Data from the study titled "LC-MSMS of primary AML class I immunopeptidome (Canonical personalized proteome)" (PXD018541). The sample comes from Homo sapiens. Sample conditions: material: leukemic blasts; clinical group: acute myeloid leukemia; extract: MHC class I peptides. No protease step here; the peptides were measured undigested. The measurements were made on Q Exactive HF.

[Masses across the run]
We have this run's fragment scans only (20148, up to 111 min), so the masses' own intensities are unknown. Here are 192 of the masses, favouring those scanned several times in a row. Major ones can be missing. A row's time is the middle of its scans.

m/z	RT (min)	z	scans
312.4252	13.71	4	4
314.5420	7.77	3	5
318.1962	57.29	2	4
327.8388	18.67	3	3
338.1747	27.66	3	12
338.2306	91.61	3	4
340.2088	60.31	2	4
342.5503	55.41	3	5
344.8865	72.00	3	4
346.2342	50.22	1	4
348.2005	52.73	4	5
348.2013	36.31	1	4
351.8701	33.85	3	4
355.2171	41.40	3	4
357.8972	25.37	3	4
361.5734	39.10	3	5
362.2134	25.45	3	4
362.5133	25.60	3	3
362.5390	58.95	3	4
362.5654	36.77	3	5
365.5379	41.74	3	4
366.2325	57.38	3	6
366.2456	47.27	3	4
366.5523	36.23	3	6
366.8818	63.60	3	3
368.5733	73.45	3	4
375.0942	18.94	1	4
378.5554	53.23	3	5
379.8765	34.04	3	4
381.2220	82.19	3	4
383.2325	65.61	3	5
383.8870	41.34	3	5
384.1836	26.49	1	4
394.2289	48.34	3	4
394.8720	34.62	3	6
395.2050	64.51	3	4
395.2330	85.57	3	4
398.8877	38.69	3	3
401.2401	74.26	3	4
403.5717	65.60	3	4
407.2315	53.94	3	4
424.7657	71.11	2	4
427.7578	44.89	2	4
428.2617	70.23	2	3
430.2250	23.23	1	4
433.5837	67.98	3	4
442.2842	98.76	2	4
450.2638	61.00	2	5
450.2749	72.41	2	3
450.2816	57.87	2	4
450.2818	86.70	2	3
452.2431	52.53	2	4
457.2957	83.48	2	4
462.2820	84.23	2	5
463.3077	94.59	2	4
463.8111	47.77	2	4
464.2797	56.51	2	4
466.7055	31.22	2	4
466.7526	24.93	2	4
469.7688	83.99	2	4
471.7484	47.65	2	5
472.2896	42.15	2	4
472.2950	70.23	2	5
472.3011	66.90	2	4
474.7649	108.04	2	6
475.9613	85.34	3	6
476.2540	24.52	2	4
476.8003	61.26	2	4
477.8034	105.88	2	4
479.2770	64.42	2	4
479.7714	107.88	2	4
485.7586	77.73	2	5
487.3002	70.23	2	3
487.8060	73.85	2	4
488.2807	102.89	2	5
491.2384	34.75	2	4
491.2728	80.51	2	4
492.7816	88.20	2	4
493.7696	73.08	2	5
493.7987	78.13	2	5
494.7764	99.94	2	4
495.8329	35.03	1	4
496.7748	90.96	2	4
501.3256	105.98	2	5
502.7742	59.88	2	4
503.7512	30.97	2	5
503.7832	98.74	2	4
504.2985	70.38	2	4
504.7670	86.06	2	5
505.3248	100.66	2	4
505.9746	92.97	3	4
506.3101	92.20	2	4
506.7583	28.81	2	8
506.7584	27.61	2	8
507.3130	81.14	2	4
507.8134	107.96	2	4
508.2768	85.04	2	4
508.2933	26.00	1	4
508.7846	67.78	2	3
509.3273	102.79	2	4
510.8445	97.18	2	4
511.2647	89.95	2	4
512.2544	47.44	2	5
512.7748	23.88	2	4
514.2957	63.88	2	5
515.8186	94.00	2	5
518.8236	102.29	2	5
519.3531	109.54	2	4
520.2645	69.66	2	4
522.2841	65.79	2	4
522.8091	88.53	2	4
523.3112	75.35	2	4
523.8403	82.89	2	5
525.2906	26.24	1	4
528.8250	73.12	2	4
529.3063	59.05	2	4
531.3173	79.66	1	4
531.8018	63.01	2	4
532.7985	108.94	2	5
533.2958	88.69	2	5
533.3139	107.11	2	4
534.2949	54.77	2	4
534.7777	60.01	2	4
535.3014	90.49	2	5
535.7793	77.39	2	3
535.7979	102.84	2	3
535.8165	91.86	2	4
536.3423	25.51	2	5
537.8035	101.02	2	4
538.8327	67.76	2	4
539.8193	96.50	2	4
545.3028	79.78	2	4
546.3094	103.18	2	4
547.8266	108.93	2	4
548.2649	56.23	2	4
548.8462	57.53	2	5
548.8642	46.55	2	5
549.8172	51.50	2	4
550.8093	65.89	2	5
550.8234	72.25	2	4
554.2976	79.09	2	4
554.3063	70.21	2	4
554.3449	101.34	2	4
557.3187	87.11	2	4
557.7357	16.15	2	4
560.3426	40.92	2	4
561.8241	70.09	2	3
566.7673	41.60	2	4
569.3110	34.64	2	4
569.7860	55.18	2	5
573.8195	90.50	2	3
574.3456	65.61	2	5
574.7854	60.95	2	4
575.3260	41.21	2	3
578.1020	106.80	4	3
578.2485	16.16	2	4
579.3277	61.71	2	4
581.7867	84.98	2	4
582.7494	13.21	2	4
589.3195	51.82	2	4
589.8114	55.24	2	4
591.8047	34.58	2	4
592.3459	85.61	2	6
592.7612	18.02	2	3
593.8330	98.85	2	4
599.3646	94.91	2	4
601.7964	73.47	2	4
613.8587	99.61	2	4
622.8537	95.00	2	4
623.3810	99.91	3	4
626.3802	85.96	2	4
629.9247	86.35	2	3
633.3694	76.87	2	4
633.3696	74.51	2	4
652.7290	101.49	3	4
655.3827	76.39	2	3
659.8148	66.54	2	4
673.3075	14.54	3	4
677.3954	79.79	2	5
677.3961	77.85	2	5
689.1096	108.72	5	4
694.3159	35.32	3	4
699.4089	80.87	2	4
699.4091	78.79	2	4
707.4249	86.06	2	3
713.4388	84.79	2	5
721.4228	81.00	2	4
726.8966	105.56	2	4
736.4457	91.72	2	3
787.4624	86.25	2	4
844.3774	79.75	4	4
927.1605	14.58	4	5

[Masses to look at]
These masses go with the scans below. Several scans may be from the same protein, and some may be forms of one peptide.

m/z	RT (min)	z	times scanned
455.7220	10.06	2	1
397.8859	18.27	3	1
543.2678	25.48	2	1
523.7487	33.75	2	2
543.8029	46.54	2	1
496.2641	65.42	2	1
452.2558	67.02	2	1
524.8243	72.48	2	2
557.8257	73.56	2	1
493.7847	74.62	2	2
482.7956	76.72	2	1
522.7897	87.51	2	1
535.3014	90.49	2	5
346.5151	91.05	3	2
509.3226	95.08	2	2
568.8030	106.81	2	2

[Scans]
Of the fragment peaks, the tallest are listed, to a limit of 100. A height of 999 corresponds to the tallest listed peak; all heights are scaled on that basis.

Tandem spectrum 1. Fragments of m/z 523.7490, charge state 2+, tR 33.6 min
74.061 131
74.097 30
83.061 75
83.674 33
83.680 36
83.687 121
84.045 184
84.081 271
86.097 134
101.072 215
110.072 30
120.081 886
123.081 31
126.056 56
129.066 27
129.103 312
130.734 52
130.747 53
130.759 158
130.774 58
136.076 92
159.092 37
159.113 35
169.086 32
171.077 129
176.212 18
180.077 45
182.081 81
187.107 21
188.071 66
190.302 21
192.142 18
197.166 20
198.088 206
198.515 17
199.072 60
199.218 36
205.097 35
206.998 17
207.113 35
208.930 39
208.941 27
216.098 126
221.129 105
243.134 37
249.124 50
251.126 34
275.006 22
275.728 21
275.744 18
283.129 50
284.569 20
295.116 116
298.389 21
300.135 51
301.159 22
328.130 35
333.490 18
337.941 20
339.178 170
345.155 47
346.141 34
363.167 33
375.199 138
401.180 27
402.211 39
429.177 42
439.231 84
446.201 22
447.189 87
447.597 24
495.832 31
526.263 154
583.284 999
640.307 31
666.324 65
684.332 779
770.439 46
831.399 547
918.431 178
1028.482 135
Putative IDs:
* QSFTGSRTY, probability 99%
From: Linker for activation of T-cells family member 2 (LAT2, Q9GZY6)
Explained peaks:
74.061 → imm. T
84.045 → imm. Q-NH3
101.072 → a1
120.081 → imm. F
136.076 → imm. Y
182.081 → y1
198.088 → b2-H2O
199.072 → b2-NH3
216.098 → b2
221.129 → int. FT-CO
249.124 → int. FT
283.129 → y2
345.155 → b3-H2O
346.141 → b3-NH3
363.167 → b3
402.211 → int. TGSR
439.231 → y3
446.201 → b4-H2O
447.189 → b4-NH3
526.263 → y4
583.284 → y5
666.324 → y6-H2O
684.332 → y6
831.399 → y7
918.431 → y8

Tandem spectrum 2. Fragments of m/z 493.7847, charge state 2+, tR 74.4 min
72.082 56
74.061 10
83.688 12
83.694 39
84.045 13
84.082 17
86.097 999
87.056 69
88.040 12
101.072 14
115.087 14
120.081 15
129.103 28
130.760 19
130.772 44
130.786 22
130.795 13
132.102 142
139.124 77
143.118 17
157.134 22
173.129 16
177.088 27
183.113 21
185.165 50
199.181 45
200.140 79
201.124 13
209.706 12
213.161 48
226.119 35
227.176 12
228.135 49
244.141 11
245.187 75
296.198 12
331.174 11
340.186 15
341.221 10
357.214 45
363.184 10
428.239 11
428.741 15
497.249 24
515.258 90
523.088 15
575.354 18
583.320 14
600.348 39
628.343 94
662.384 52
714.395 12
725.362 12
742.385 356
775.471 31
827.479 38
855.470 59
Putative IDs:
* SRSPSLNLL, probability 99%
From: Receptor-interacting serine/threonine-protein kinase 2 (RIPK2, O43353)
Explained peaks:
86.097 → imm. L/I
87.056 → imm. N
132.102 → y1
173.129 → int. SL-CO
183.113 → int. SL-H2O
200.140 → int. LN-CO
201.124 → int. SL
227.176 → y2-H2O
228.135 → int. LN
244.141 → b2
245.187 → y2
331.174 → b3
341.221 → y3-H2O
363.184 → b7-NH3++
428.239 → b8++
497.249 → b5-H2O
515.258 → b5
600.348 → a6
628.343 → b6
714.395 → a7
725.362 → b7-NH3
742.385 → b7
827.479 → a8
855.470 → b8

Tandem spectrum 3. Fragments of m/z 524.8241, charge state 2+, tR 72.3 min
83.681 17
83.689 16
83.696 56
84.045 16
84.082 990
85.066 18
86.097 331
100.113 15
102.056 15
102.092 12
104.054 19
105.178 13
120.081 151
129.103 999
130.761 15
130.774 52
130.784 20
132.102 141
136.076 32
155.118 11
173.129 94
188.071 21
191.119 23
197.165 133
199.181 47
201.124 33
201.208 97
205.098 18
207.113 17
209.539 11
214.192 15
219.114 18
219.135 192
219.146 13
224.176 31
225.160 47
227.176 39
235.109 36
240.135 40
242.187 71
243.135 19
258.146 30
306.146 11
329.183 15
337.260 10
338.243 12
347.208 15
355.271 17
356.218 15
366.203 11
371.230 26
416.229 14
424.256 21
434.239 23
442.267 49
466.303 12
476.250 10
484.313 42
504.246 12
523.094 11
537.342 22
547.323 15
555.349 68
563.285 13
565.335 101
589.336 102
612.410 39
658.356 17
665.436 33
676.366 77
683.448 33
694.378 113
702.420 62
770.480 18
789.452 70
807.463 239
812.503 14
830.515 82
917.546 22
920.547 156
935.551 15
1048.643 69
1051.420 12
Putative IDs:
* KLLEKAFSI, probability 99%
From: Cytochrome P450 7B1 (CYP7B1, O75881)
Explained peaks:
84.045 → imm. E-H2O
84.082 → imm. K-NH3
86.097 → imm. L/I
102.056 → imm. E
120.081 → imm. F
132.102 → y1
201.124 → y2-H2O
214.192 → a2
219.135 → y2
224.176 → b2-H2O
225.160 → b2-NH3
242.187 → b2
306.146 → int. AFS
329.183 → int. EKA
337.260 → b3-H2O
338.243 → b3-NH3
347.208 → int. KAF
355.271 → b3
356.218 → int. LLE
366.203 → y3
371.230 → int. LEK
434.239 → int. KAFS
442.267 → int. LEKA
466.303 → b4-H2O
476.250 → int. EKAF
484.313 → b4
547.323 → y5-H2O
565.335 → y5
612.410 → b5
665.436 → b6-H2O
676.366 → y6-H2O
683.448 → b6
694.378 → y6
789.452 → y7-H2O
807.463 → y7
812.503 → b7-H2O
830.515 → b7
917.546 → b8
920.547 → y8
1048.643 → p

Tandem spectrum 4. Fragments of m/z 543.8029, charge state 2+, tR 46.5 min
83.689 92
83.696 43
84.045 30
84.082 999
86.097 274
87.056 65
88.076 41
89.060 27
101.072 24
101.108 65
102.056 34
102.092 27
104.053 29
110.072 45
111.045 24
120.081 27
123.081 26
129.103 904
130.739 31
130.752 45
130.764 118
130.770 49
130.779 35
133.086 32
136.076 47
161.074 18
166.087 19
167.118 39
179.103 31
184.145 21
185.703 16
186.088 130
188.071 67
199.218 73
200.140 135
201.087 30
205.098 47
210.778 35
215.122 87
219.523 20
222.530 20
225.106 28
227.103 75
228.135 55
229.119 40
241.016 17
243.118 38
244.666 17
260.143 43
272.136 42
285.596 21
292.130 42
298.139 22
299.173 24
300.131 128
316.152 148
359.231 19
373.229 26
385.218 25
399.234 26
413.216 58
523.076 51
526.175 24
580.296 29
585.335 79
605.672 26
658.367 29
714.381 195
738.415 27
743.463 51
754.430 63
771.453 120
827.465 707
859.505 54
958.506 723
Putative IDs:
* KMLERIPEA, probability 99%
From: Ninein (NIN, Q8N4C6)
Explained peaks:
84.045 → imm. E-H2O
84.082 → imm. K-NH3
86.097 → imm. L/I
101.108 → a1
102.056 → imm. E
104.053 → imm. M
201.087 → y2-H2O
243.118 → b2-NH3
260.143 → b2
298.139 → y3-H2O
316.152 → y3
373.229 → b3
399.234 → int. LER
585.335 → y5
658.367 → b5
714.381 → y6
743.463 → a6
754.430 → b6-NH3
771.453 → b6
827.465 → y7
958.506 → y8

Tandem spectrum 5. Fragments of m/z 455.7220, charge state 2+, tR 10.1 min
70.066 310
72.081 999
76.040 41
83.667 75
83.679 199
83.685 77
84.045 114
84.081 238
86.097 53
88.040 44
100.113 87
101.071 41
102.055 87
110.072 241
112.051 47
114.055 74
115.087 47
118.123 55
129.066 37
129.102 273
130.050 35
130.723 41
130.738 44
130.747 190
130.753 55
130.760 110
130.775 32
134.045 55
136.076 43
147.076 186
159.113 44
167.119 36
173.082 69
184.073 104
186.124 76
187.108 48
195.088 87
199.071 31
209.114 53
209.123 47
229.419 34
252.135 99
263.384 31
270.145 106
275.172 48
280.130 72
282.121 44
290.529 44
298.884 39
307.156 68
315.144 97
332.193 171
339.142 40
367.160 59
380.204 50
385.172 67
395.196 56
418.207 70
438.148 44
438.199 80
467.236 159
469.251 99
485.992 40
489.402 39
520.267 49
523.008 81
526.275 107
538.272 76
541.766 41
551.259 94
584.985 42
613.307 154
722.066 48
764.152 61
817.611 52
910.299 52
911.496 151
Putative IDs:
* [-17.0265]-QSVSGHGKAG, probability 99%
From: Filaggrin (FLG, P20930), a common contaminant
Explained peaks:
72.081 → imm. V
76.040 → y1
84.045 → a1
84.081 → imm. K-NH3
101.071 → imm. Q
110.072 → imm. H
129.066 → y2-H2O
147.076 → y2
199.071 → b2
270.145 → a3
275.172 → y3
280.130 → b3-H2O
282.121 → int. SGH
307.156 → y7++
332.193 → y4
339.142 → int. SGHG
367.160 → b4-H2O
380.204 → int. GHGK
385.172 → b4
418.207 → b9++
469.251 → y5
526.275 → y6
613.307 → y7

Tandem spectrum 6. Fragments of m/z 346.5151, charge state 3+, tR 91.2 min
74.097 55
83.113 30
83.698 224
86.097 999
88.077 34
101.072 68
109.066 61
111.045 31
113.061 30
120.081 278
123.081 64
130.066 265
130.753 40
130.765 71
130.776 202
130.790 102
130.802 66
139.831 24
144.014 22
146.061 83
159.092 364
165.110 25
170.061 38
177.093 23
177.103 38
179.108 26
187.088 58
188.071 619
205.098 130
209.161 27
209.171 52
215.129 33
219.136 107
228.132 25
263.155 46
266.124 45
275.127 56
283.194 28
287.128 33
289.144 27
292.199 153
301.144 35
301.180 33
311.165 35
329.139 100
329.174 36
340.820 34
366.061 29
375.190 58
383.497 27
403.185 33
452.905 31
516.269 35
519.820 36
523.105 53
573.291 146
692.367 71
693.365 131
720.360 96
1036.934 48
Putative IDs:
* GAHHLGFLW, probability 99%
From: Cytochrome P450 7B1 (CYP7B1, O75881)
Explained peaks:
86.097 → imm. L/I
101.072 → a2
120.081 → imm. F
159.092 → imm. W
187.088 → y1-H2O
205.098 → y1
266.124 → b3
375.190 → a4
403.185 → b4
516.269 → b5
573.291 → b6
692.367 → a7
720.360 → b7

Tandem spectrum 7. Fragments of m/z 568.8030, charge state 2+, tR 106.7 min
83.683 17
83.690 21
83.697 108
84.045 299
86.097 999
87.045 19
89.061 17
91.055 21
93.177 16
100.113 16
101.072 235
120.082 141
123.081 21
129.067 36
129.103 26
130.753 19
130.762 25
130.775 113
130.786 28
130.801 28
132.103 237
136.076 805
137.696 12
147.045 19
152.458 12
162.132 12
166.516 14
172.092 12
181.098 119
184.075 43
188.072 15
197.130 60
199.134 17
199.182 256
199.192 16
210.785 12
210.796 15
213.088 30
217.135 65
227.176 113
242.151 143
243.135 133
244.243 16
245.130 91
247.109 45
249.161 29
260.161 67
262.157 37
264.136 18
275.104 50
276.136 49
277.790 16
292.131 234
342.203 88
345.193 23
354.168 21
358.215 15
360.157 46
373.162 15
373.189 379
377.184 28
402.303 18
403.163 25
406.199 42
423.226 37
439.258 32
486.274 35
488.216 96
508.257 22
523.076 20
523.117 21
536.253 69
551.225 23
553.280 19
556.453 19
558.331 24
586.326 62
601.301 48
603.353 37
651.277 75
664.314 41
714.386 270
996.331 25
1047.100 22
Putative IDs:
* ILDPFQYQL, probability 99%
From: Cytochrome P450 7B1 (CYP7B1, O75881)
Explained peaks:
84.045 → imm. Q-NH3
86.097 → imm. L/I
101.072 → imm. Q
120.082 → imm. F
132.103 → y1
136.076 → imm. Y
199.182 → a2
213.088 → int. DP
217.135 → int. PF-CO
227.176 → b2
242.151 → y2-H2O
243.135 → y2-NH3
245.130 → int. PF
260.161 → y2
264.136 → int. QY-CO
276.136 → int. FQ
292.131 → int. QY
342.203 → b3
360.157 → int. DPF
373.189 → int. PFQ
406.199 → y3-NH3
423.226 → y3
439.258 → b4
488.216 → int. DPFQ
536.253 → int. PFQY
558.331 → a5
586.326 → b5
664.314 → int. PFQYQ
714.386 → b6

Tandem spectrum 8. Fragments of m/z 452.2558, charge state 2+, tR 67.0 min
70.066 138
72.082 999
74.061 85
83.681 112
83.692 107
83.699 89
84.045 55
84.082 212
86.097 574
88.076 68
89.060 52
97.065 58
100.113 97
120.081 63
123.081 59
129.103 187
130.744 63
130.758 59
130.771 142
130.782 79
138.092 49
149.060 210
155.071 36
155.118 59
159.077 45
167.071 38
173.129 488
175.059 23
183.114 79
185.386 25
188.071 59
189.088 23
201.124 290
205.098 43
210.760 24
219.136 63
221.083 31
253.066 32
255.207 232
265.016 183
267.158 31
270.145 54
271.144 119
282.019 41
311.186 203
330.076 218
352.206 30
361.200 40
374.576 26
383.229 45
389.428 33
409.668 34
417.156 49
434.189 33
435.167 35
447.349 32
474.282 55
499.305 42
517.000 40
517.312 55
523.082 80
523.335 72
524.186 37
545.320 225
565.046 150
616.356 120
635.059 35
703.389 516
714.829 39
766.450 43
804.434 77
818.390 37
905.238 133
Putative IDs:
* VTSAALRW, probability 99%
From: Aflatoxin B1 aldehyde reductase member 2 (AKR7A2, O43488)
Explained peaks:
72.082 → imm. V
74.061 → imm. T
86.097 → imm. L/I
159.077 → int. SA
173.129 → a2
183.114 → b2-H2O
189.088 → int. TS
201.124 → b2
205.098 → y1
270.145 → b3-H2O
361.200 → y2
474.282 → y3
545.320 → y4
616.356 → y5
703.389 → y6
804.434 → y7

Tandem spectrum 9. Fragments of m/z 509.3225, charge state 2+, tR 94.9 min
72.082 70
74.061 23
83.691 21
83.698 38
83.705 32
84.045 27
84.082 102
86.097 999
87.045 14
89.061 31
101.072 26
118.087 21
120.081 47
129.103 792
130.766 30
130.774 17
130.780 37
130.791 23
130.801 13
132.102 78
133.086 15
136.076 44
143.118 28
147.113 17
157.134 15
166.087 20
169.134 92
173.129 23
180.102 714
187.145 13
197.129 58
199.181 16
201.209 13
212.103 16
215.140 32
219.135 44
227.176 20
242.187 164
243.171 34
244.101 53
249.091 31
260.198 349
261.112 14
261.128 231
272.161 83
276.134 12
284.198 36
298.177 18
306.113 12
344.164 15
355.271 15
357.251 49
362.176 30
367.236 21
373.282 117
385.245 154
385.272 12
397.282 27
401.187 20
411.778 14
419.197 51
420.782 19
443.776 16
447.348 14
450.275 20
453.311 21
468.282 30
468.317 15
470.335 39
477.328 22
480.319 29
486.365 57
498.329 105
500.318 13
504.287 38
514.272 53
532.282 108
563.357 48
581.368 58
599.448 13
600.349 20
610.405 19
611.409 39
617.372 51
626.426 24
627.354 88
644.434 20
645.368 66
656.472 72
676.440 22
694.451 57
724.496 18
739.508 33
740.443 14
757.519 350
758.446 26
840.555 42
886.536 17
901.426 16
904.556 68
Putative IDs:
* LM[+15.9949]TGLILKL, probability 99%
From: Ammonium transporter Rh type A (RHAG, Q02094)
Explained peaks:
74.061 → imm. T
84.082 → imm. K-NH3
86.097 → imm. L/I
132.102 → y1
197.129 → b2-CH4SO
199.181 → int. LI-CO
227.176 → int. LI
242.187 → y2-H2O
243.171 → y2-NH3
249.091 → int. M[+15.9949]T
260.198 → y2
261.128 → b2
272.161 → int. TGL
284.198 → int. GLI
298.177 → b3-CH4SO
306.113 → int. M[+15.9949]TG
344.164 → b3-H2O
355.271 → y3-H2O
362.176 → b3
373.282 → y3
385.245 → int. TGLI
397.282 → int. GLIL
401.187 → b4-H2O
419.197 → b4
443.776 → b8++
468.282 → b5-CH4SO
477.328 → p-CH4SO++
486.365 → y4
500.318 → p-H2O++
504.287 → a5
514.272 → b5-H2O
532.282 → b5
581.368 → b6-CH4SO
599.448 → y5
617.372 → a6
627.354 → b6-H2O
645.368 → b6
656.472 → y6
694.451 → b7-CH4SO
739.508 → y7-H2O
740.443 → b7-H2O
757.519 → y7
758.446 → b7
840.555 → y8-CH4SO
904.556 → y8

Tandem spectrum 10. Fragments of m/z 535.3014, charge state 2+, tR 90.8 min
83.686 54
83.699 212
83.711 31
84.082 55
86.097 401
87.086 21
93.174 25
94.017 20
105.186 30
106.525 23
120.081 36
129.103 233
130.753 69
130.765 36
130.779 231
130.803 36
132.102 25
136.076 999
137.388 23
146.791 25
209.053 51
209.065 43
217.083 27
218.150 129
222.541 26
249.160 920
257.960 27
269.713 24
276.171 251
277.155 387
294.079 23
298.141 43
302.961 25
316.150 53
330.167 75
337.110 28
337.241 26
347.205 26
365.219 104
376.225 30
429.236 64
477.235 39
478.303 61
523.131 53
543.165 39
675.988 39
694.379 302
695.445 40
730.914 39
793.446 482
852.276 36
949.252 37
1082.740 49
Putative IDs:
* YLVSEIFKA, probability 99%
From: Ammonium transporter Rh type A (RHAG, Q02094)
Explained peaks:
84.082 → imm. K-NH3
86.097 → imm. L/I
120.081 → imm. F
136.076 → imm. Y
217.083 → int. SE
218.150 → y2
249.160 → a2
276.171 → int. FK
277.155 → b2
298.141 → int. VSE-H2O
316.150 → int. VSE
330.167 → int. SEI
365.219 → y3
376.225 → b3
429.236 → int. LVSE
477.235 → int. SEIF
478.303 → y4
694.379 → y6
793.446 → y7

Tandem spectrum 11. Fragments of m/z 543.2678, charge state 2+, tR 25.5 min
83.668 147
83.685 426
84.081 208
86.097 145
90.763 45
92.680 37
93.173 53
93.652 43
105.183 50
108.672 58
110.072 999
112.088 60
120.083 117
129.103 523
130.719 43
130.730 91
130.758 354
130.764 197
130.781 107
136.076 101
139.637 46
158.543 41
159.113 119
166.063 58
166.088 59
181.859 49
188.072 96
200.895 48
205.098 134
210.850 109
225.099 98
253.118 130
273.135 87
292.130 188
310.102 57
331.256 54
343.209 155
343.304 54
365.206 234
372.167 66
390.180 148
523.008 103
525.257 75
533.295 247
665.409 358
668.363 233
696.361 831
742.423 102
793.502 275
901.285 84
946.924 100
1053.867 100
Putative IDs:
* RAHPAYHSF, probability 99%
From: Conserved oligomeric Golgi complex subunit 2 (COG2, Q14746)
Explained peaks:
110.072 → imm. H
112.088 → imm. R-NH3
120.083 → imm. F
136.076 → imm. Y
166.088 → y1
253.118 → y2
365.206 → b3
372.167 → y3-H2O
390.180 → y3
533.295 → b5
668.363 → a6
696.361 → b6

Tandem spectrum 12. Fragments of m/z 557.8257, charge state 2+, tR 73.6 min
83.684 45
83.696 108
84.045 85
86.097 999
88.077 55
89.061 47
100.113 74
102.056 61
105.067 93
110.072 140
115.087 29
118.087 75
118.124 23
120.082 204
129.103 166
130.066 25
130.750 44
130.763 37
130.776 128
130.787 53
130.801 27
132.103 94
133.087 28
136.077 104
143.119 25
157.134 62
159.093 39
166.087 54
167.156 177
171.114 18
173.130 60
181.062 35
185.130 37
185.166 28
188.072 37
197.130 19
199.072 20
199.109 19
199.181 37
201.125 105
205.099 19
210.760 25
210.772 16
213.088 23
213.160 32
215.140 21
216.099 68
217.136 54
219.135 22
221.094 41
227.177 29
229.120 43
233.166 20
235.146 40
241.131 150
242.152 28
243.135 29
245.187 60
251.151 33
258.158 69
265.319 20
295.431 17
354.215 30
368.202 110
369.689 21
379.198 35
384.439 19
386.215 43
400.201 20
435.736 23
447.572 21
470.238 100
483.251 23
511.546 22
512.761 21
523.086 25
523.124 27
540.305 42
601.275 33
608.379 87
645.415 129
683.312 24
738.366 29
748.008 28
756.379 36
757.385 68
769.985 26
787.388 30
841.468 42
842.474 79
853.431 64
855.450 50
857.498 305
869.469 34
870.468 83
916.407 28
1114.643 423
Putative IDs:
* TRPDMIRIL, probability 80%
From: Protein DOP1A (DOP1A, Q5JWR5), if the peptide is right
Explained peaks:
86.097 → imm. L/I
132.103 → y1
227.177 → y2-H2O
241.131 → b2-NH3
245.187 → y2
258.158 → b2
435.736 → b7++
470.238 → b4
601.275 → b5
645.415 → y5
842.474 → a7
853.431 → b7-NH3
857.498 → y7
870.468 → b7
1114.643 → p

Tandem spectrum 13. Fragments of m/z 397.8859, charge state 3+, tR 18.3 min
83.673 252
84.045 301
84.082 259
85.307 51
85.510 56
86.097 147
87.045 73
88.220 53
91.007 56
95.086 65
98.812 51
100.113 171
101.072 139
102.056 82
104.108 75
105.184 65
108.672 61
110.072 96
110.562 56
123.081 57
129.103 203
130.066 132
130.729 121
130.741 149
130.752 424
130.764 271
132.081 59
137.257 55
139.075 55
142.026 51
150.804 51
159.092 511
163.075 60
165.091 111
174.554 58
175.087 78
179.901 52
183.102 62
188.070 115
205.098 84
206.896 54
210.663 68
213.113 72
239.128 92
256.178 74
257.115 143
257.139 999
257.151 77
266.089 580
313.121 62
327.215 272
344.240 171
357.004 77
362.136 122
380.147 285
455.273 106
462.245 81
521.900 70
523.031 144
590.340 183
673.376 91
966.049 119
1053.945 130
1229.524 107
Putative IDs:
* RVAQM[+15.9949]KRTW, probability 90%
From: Probable ATP-dependent RNA helicase DHX37 (DHX37, Q8IY37)
Explained peaks:
84.045 → imm. Q-NH3
84.082 → imm. K-NH3
101.072 → imm. Q
159.092 → imm. W
205.098 → y1
256.178 → b2
327.215 → b3
455.273 → b4
462.245 → y3
590.340 → y4
673.376 → y5-CH4SO

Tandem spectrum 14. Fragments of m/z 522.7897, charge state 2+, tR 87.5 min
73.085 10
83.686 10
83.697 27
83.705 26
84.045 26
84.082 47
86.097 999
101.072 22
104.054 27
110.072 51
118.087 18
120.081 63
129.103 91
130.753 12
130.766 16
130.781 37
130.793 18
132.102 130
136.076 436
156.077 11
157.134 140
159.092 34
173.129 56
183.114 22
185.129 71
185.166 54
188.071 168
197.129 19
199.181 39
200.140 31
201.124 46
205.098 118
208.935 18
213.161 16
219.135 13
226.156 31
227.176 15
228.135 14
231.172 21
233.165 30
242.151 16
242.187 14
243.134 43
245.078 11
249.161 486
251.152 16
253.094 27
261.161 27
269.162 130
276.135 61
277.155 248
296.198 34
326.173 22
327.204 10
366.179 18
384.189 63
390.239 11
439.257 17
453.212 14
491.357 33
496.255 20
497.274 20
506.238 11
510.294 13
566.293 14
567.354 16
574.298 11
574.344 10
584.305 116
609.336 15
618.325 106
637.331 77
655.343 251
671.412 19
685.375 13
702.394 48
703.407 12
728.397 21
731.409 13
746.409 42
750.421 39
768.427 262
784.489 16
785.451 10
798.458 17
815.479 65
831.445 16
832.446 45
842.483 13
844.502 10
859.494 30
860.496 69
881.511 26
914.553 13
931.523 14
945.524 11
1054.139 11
Putative IDs:
* YLIASIDHL, probability 99%
From: Origin recognition complex subunit 2 (ORC2, Q13416)
Explained peaks:
86.097 → imm. L/I
110.072 → imm. H
132.102 → y1
136.076 → imm. Y
157.134 → int. IA-CO
173.129 → int. SI-CO
183.114 → int. SI-H2O
185.129 → int. IA
199.181 → int. LI-CO
201.124 → int. SI
227.176 → int. LI
249.161 → a2
251.152 → y2-H2O
253.094 → int. DH
269.162 → y2
277.155 → b2
366.179 → y3-H2O
384.189 → y3
390.239 → b3
453.212 → int. SIDH
497.274 → y4
566.293 → y5-H2O
584.305 → y5
637.331 → y6-H2O
655.343 → y6
750.421 → y7-H2O
768.427 → y7
881.511 → y8

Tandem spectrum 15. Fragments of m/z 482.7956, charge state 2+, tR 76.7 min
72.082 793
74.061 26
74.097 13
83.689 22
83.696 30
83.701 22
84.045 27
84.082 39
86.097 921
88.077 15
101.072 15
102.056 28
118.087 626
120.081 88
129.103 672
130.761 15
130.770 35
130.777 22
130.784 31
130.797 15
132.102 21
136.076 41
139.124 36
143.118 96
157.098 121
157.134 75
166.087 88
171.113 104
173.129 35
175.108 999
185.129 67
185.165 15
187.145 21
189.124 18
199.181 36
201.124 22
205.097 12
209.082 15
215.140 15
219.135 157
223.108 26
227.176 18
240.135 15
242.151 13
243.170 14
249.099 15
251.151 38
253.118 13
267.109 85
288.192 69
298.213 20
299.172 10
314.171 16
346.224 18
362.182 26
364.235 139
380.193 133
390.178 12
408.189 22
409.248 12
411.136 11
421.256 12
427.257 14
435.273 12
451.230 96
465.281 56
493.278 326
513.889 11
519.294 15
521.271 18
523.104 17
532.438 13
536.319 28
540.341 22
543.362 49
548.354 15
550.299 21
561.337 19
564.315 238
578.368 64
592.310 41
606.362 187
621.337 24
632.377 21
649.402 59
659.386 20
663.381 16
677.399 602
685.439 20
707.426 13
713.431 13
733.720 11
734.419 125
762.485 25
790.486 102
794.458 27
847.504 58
Putative IDs:
* ILHEIALGV, probability 95%
From: Receptor-interacting serine/threonine-protein kinase 2 (RIPK2, O43353)
Explained peaks:
72.082 → imm. V
84.045 → imm. E-H2O
86.097 → imm. L/I
102.056 → imm. E
118.087 → y1
143.118 → int. LG-CO
157.098 → y2-H2O
157.134 → int. IA-CO
171.113 → int. LG
175.108 → y2
185.129 → int. IA
199.181 → a2
227.176 → b2
242.151 → int. ALG
249.099 → int. HE-H2O
251.151 → int. LH
267.109 → int. HE
288.192 → y3
298.213 → int. IAL
314.171 → int. EIA
346.224 → b3-H2O
362.182 → int. LHE-H2O
364.235 → b3
380.193 → int. LHE
427.257 → int. EIAL
451.230 → int. HEIA
465.281 → a4
493.278 → b4
578.368 → a5
606.362 → b5
649.402 → a6
659.386 → b6-H2O
677.399 → b6
762.485 → a7
790.486 → b7
847.504 → b8

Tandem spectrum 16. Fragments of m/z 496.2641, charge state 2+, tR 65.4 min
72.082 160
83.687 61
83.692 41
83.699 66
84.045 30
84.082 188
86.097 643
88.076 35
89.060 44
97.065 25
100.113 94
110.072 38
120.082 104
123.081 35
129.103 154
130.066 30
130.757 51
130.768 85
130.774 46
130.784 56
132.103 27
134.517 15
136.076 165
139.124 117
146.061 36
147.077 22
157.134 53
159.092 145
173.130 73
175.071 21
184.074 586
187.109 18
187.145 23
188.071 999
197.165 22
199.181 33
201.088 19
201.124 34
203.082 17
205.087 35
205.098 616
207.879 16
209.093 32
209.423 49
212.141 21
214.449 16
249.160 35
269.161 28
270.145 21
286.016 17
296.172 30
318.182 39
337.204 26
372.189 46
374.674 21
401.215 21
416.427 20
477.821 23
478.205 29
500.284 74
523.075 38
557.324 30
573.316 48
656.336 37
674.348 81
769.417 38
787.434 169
Putative IDs:
* KSANVSSIW, probability 99%
From: Exonuclease 1 (EXO1, Q9UQ84)
Explained peaks:
72.082 → imm. V
84.082 → imm. K-NH3
86.097 → imm. L/I
159.092 → imm. W
205.098 → y1
269.161 → b3-H2O
270.145 → b3-NH3
318.182 → y2
372.189 → int. SANV
401.215 → b4
500.284 → b5
656.336 → b7-H2O
674.348 → b7
769.417 → b8-H2O
787.434 → b8

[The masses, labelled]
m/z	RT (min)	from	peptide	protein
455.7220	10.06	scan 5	[-17.0265]-QSVSGHGKAG	FLG, a contaminant
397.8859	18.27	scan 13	RVAQM[+15.9949]KRTW	DHX37
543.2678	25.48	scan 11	RAHPAYHSF	COG2
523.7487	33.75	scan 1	QSFTGSRTY	LAT2
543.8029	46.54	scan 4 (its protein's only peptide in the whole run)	KMLERIPEA	NIN (rests on one peptide)
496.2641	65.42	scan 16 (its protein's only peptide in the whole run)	KSANVSSIW	EXO1 (rests on one peptide)
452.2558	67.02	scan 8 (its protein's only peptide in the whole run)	VTSAALRW	AKR7A2 (rests on one peptide)
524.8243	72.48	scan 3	KLLEKAFSI	CYP7B1
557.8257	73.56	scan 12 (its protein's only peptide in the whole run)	TRPDMIRIL (uncertain)	DOP1A, if the peptide is right (rests on one peptide)
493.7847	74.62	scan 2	SRSPSLNLL	RIPK2
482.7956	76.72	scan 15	ILHEIALGV	RIPK2
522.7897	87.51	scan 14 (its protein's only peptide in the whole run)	YLIASIDHL	ORC2 (rests on one peptide)
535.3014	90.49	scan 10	YLVSEIFKA	RHAG
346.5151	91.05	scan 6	GAHHLGFLW	CYP7B1
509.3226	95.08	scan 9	LM[+15.9949]TGLILKL	RHAG
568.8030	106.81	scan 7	ILDPFQYQL	CYP7B1

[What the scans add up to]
- Scans 2 and 15: 2 peptides of Receptor-interacting serine/threonine-protein kinase 2 (RIPK2, O43353). These scans cover residues 124-132 and 527-535 of its 540 residues.
- Scans 3, 6 and 7: 3 peptides of Cytochrome P450 7B1 (CYP7B1, O75881). These scans cover residues 93-101, 117-125 and 283-291 of its 506 residues.
- Scans 9 and 10: 2 peptides of Ammonium transporter Rh type A (RHAG, Q02094). These scans cover residues 157-165 and 377-385 of its 409 residues.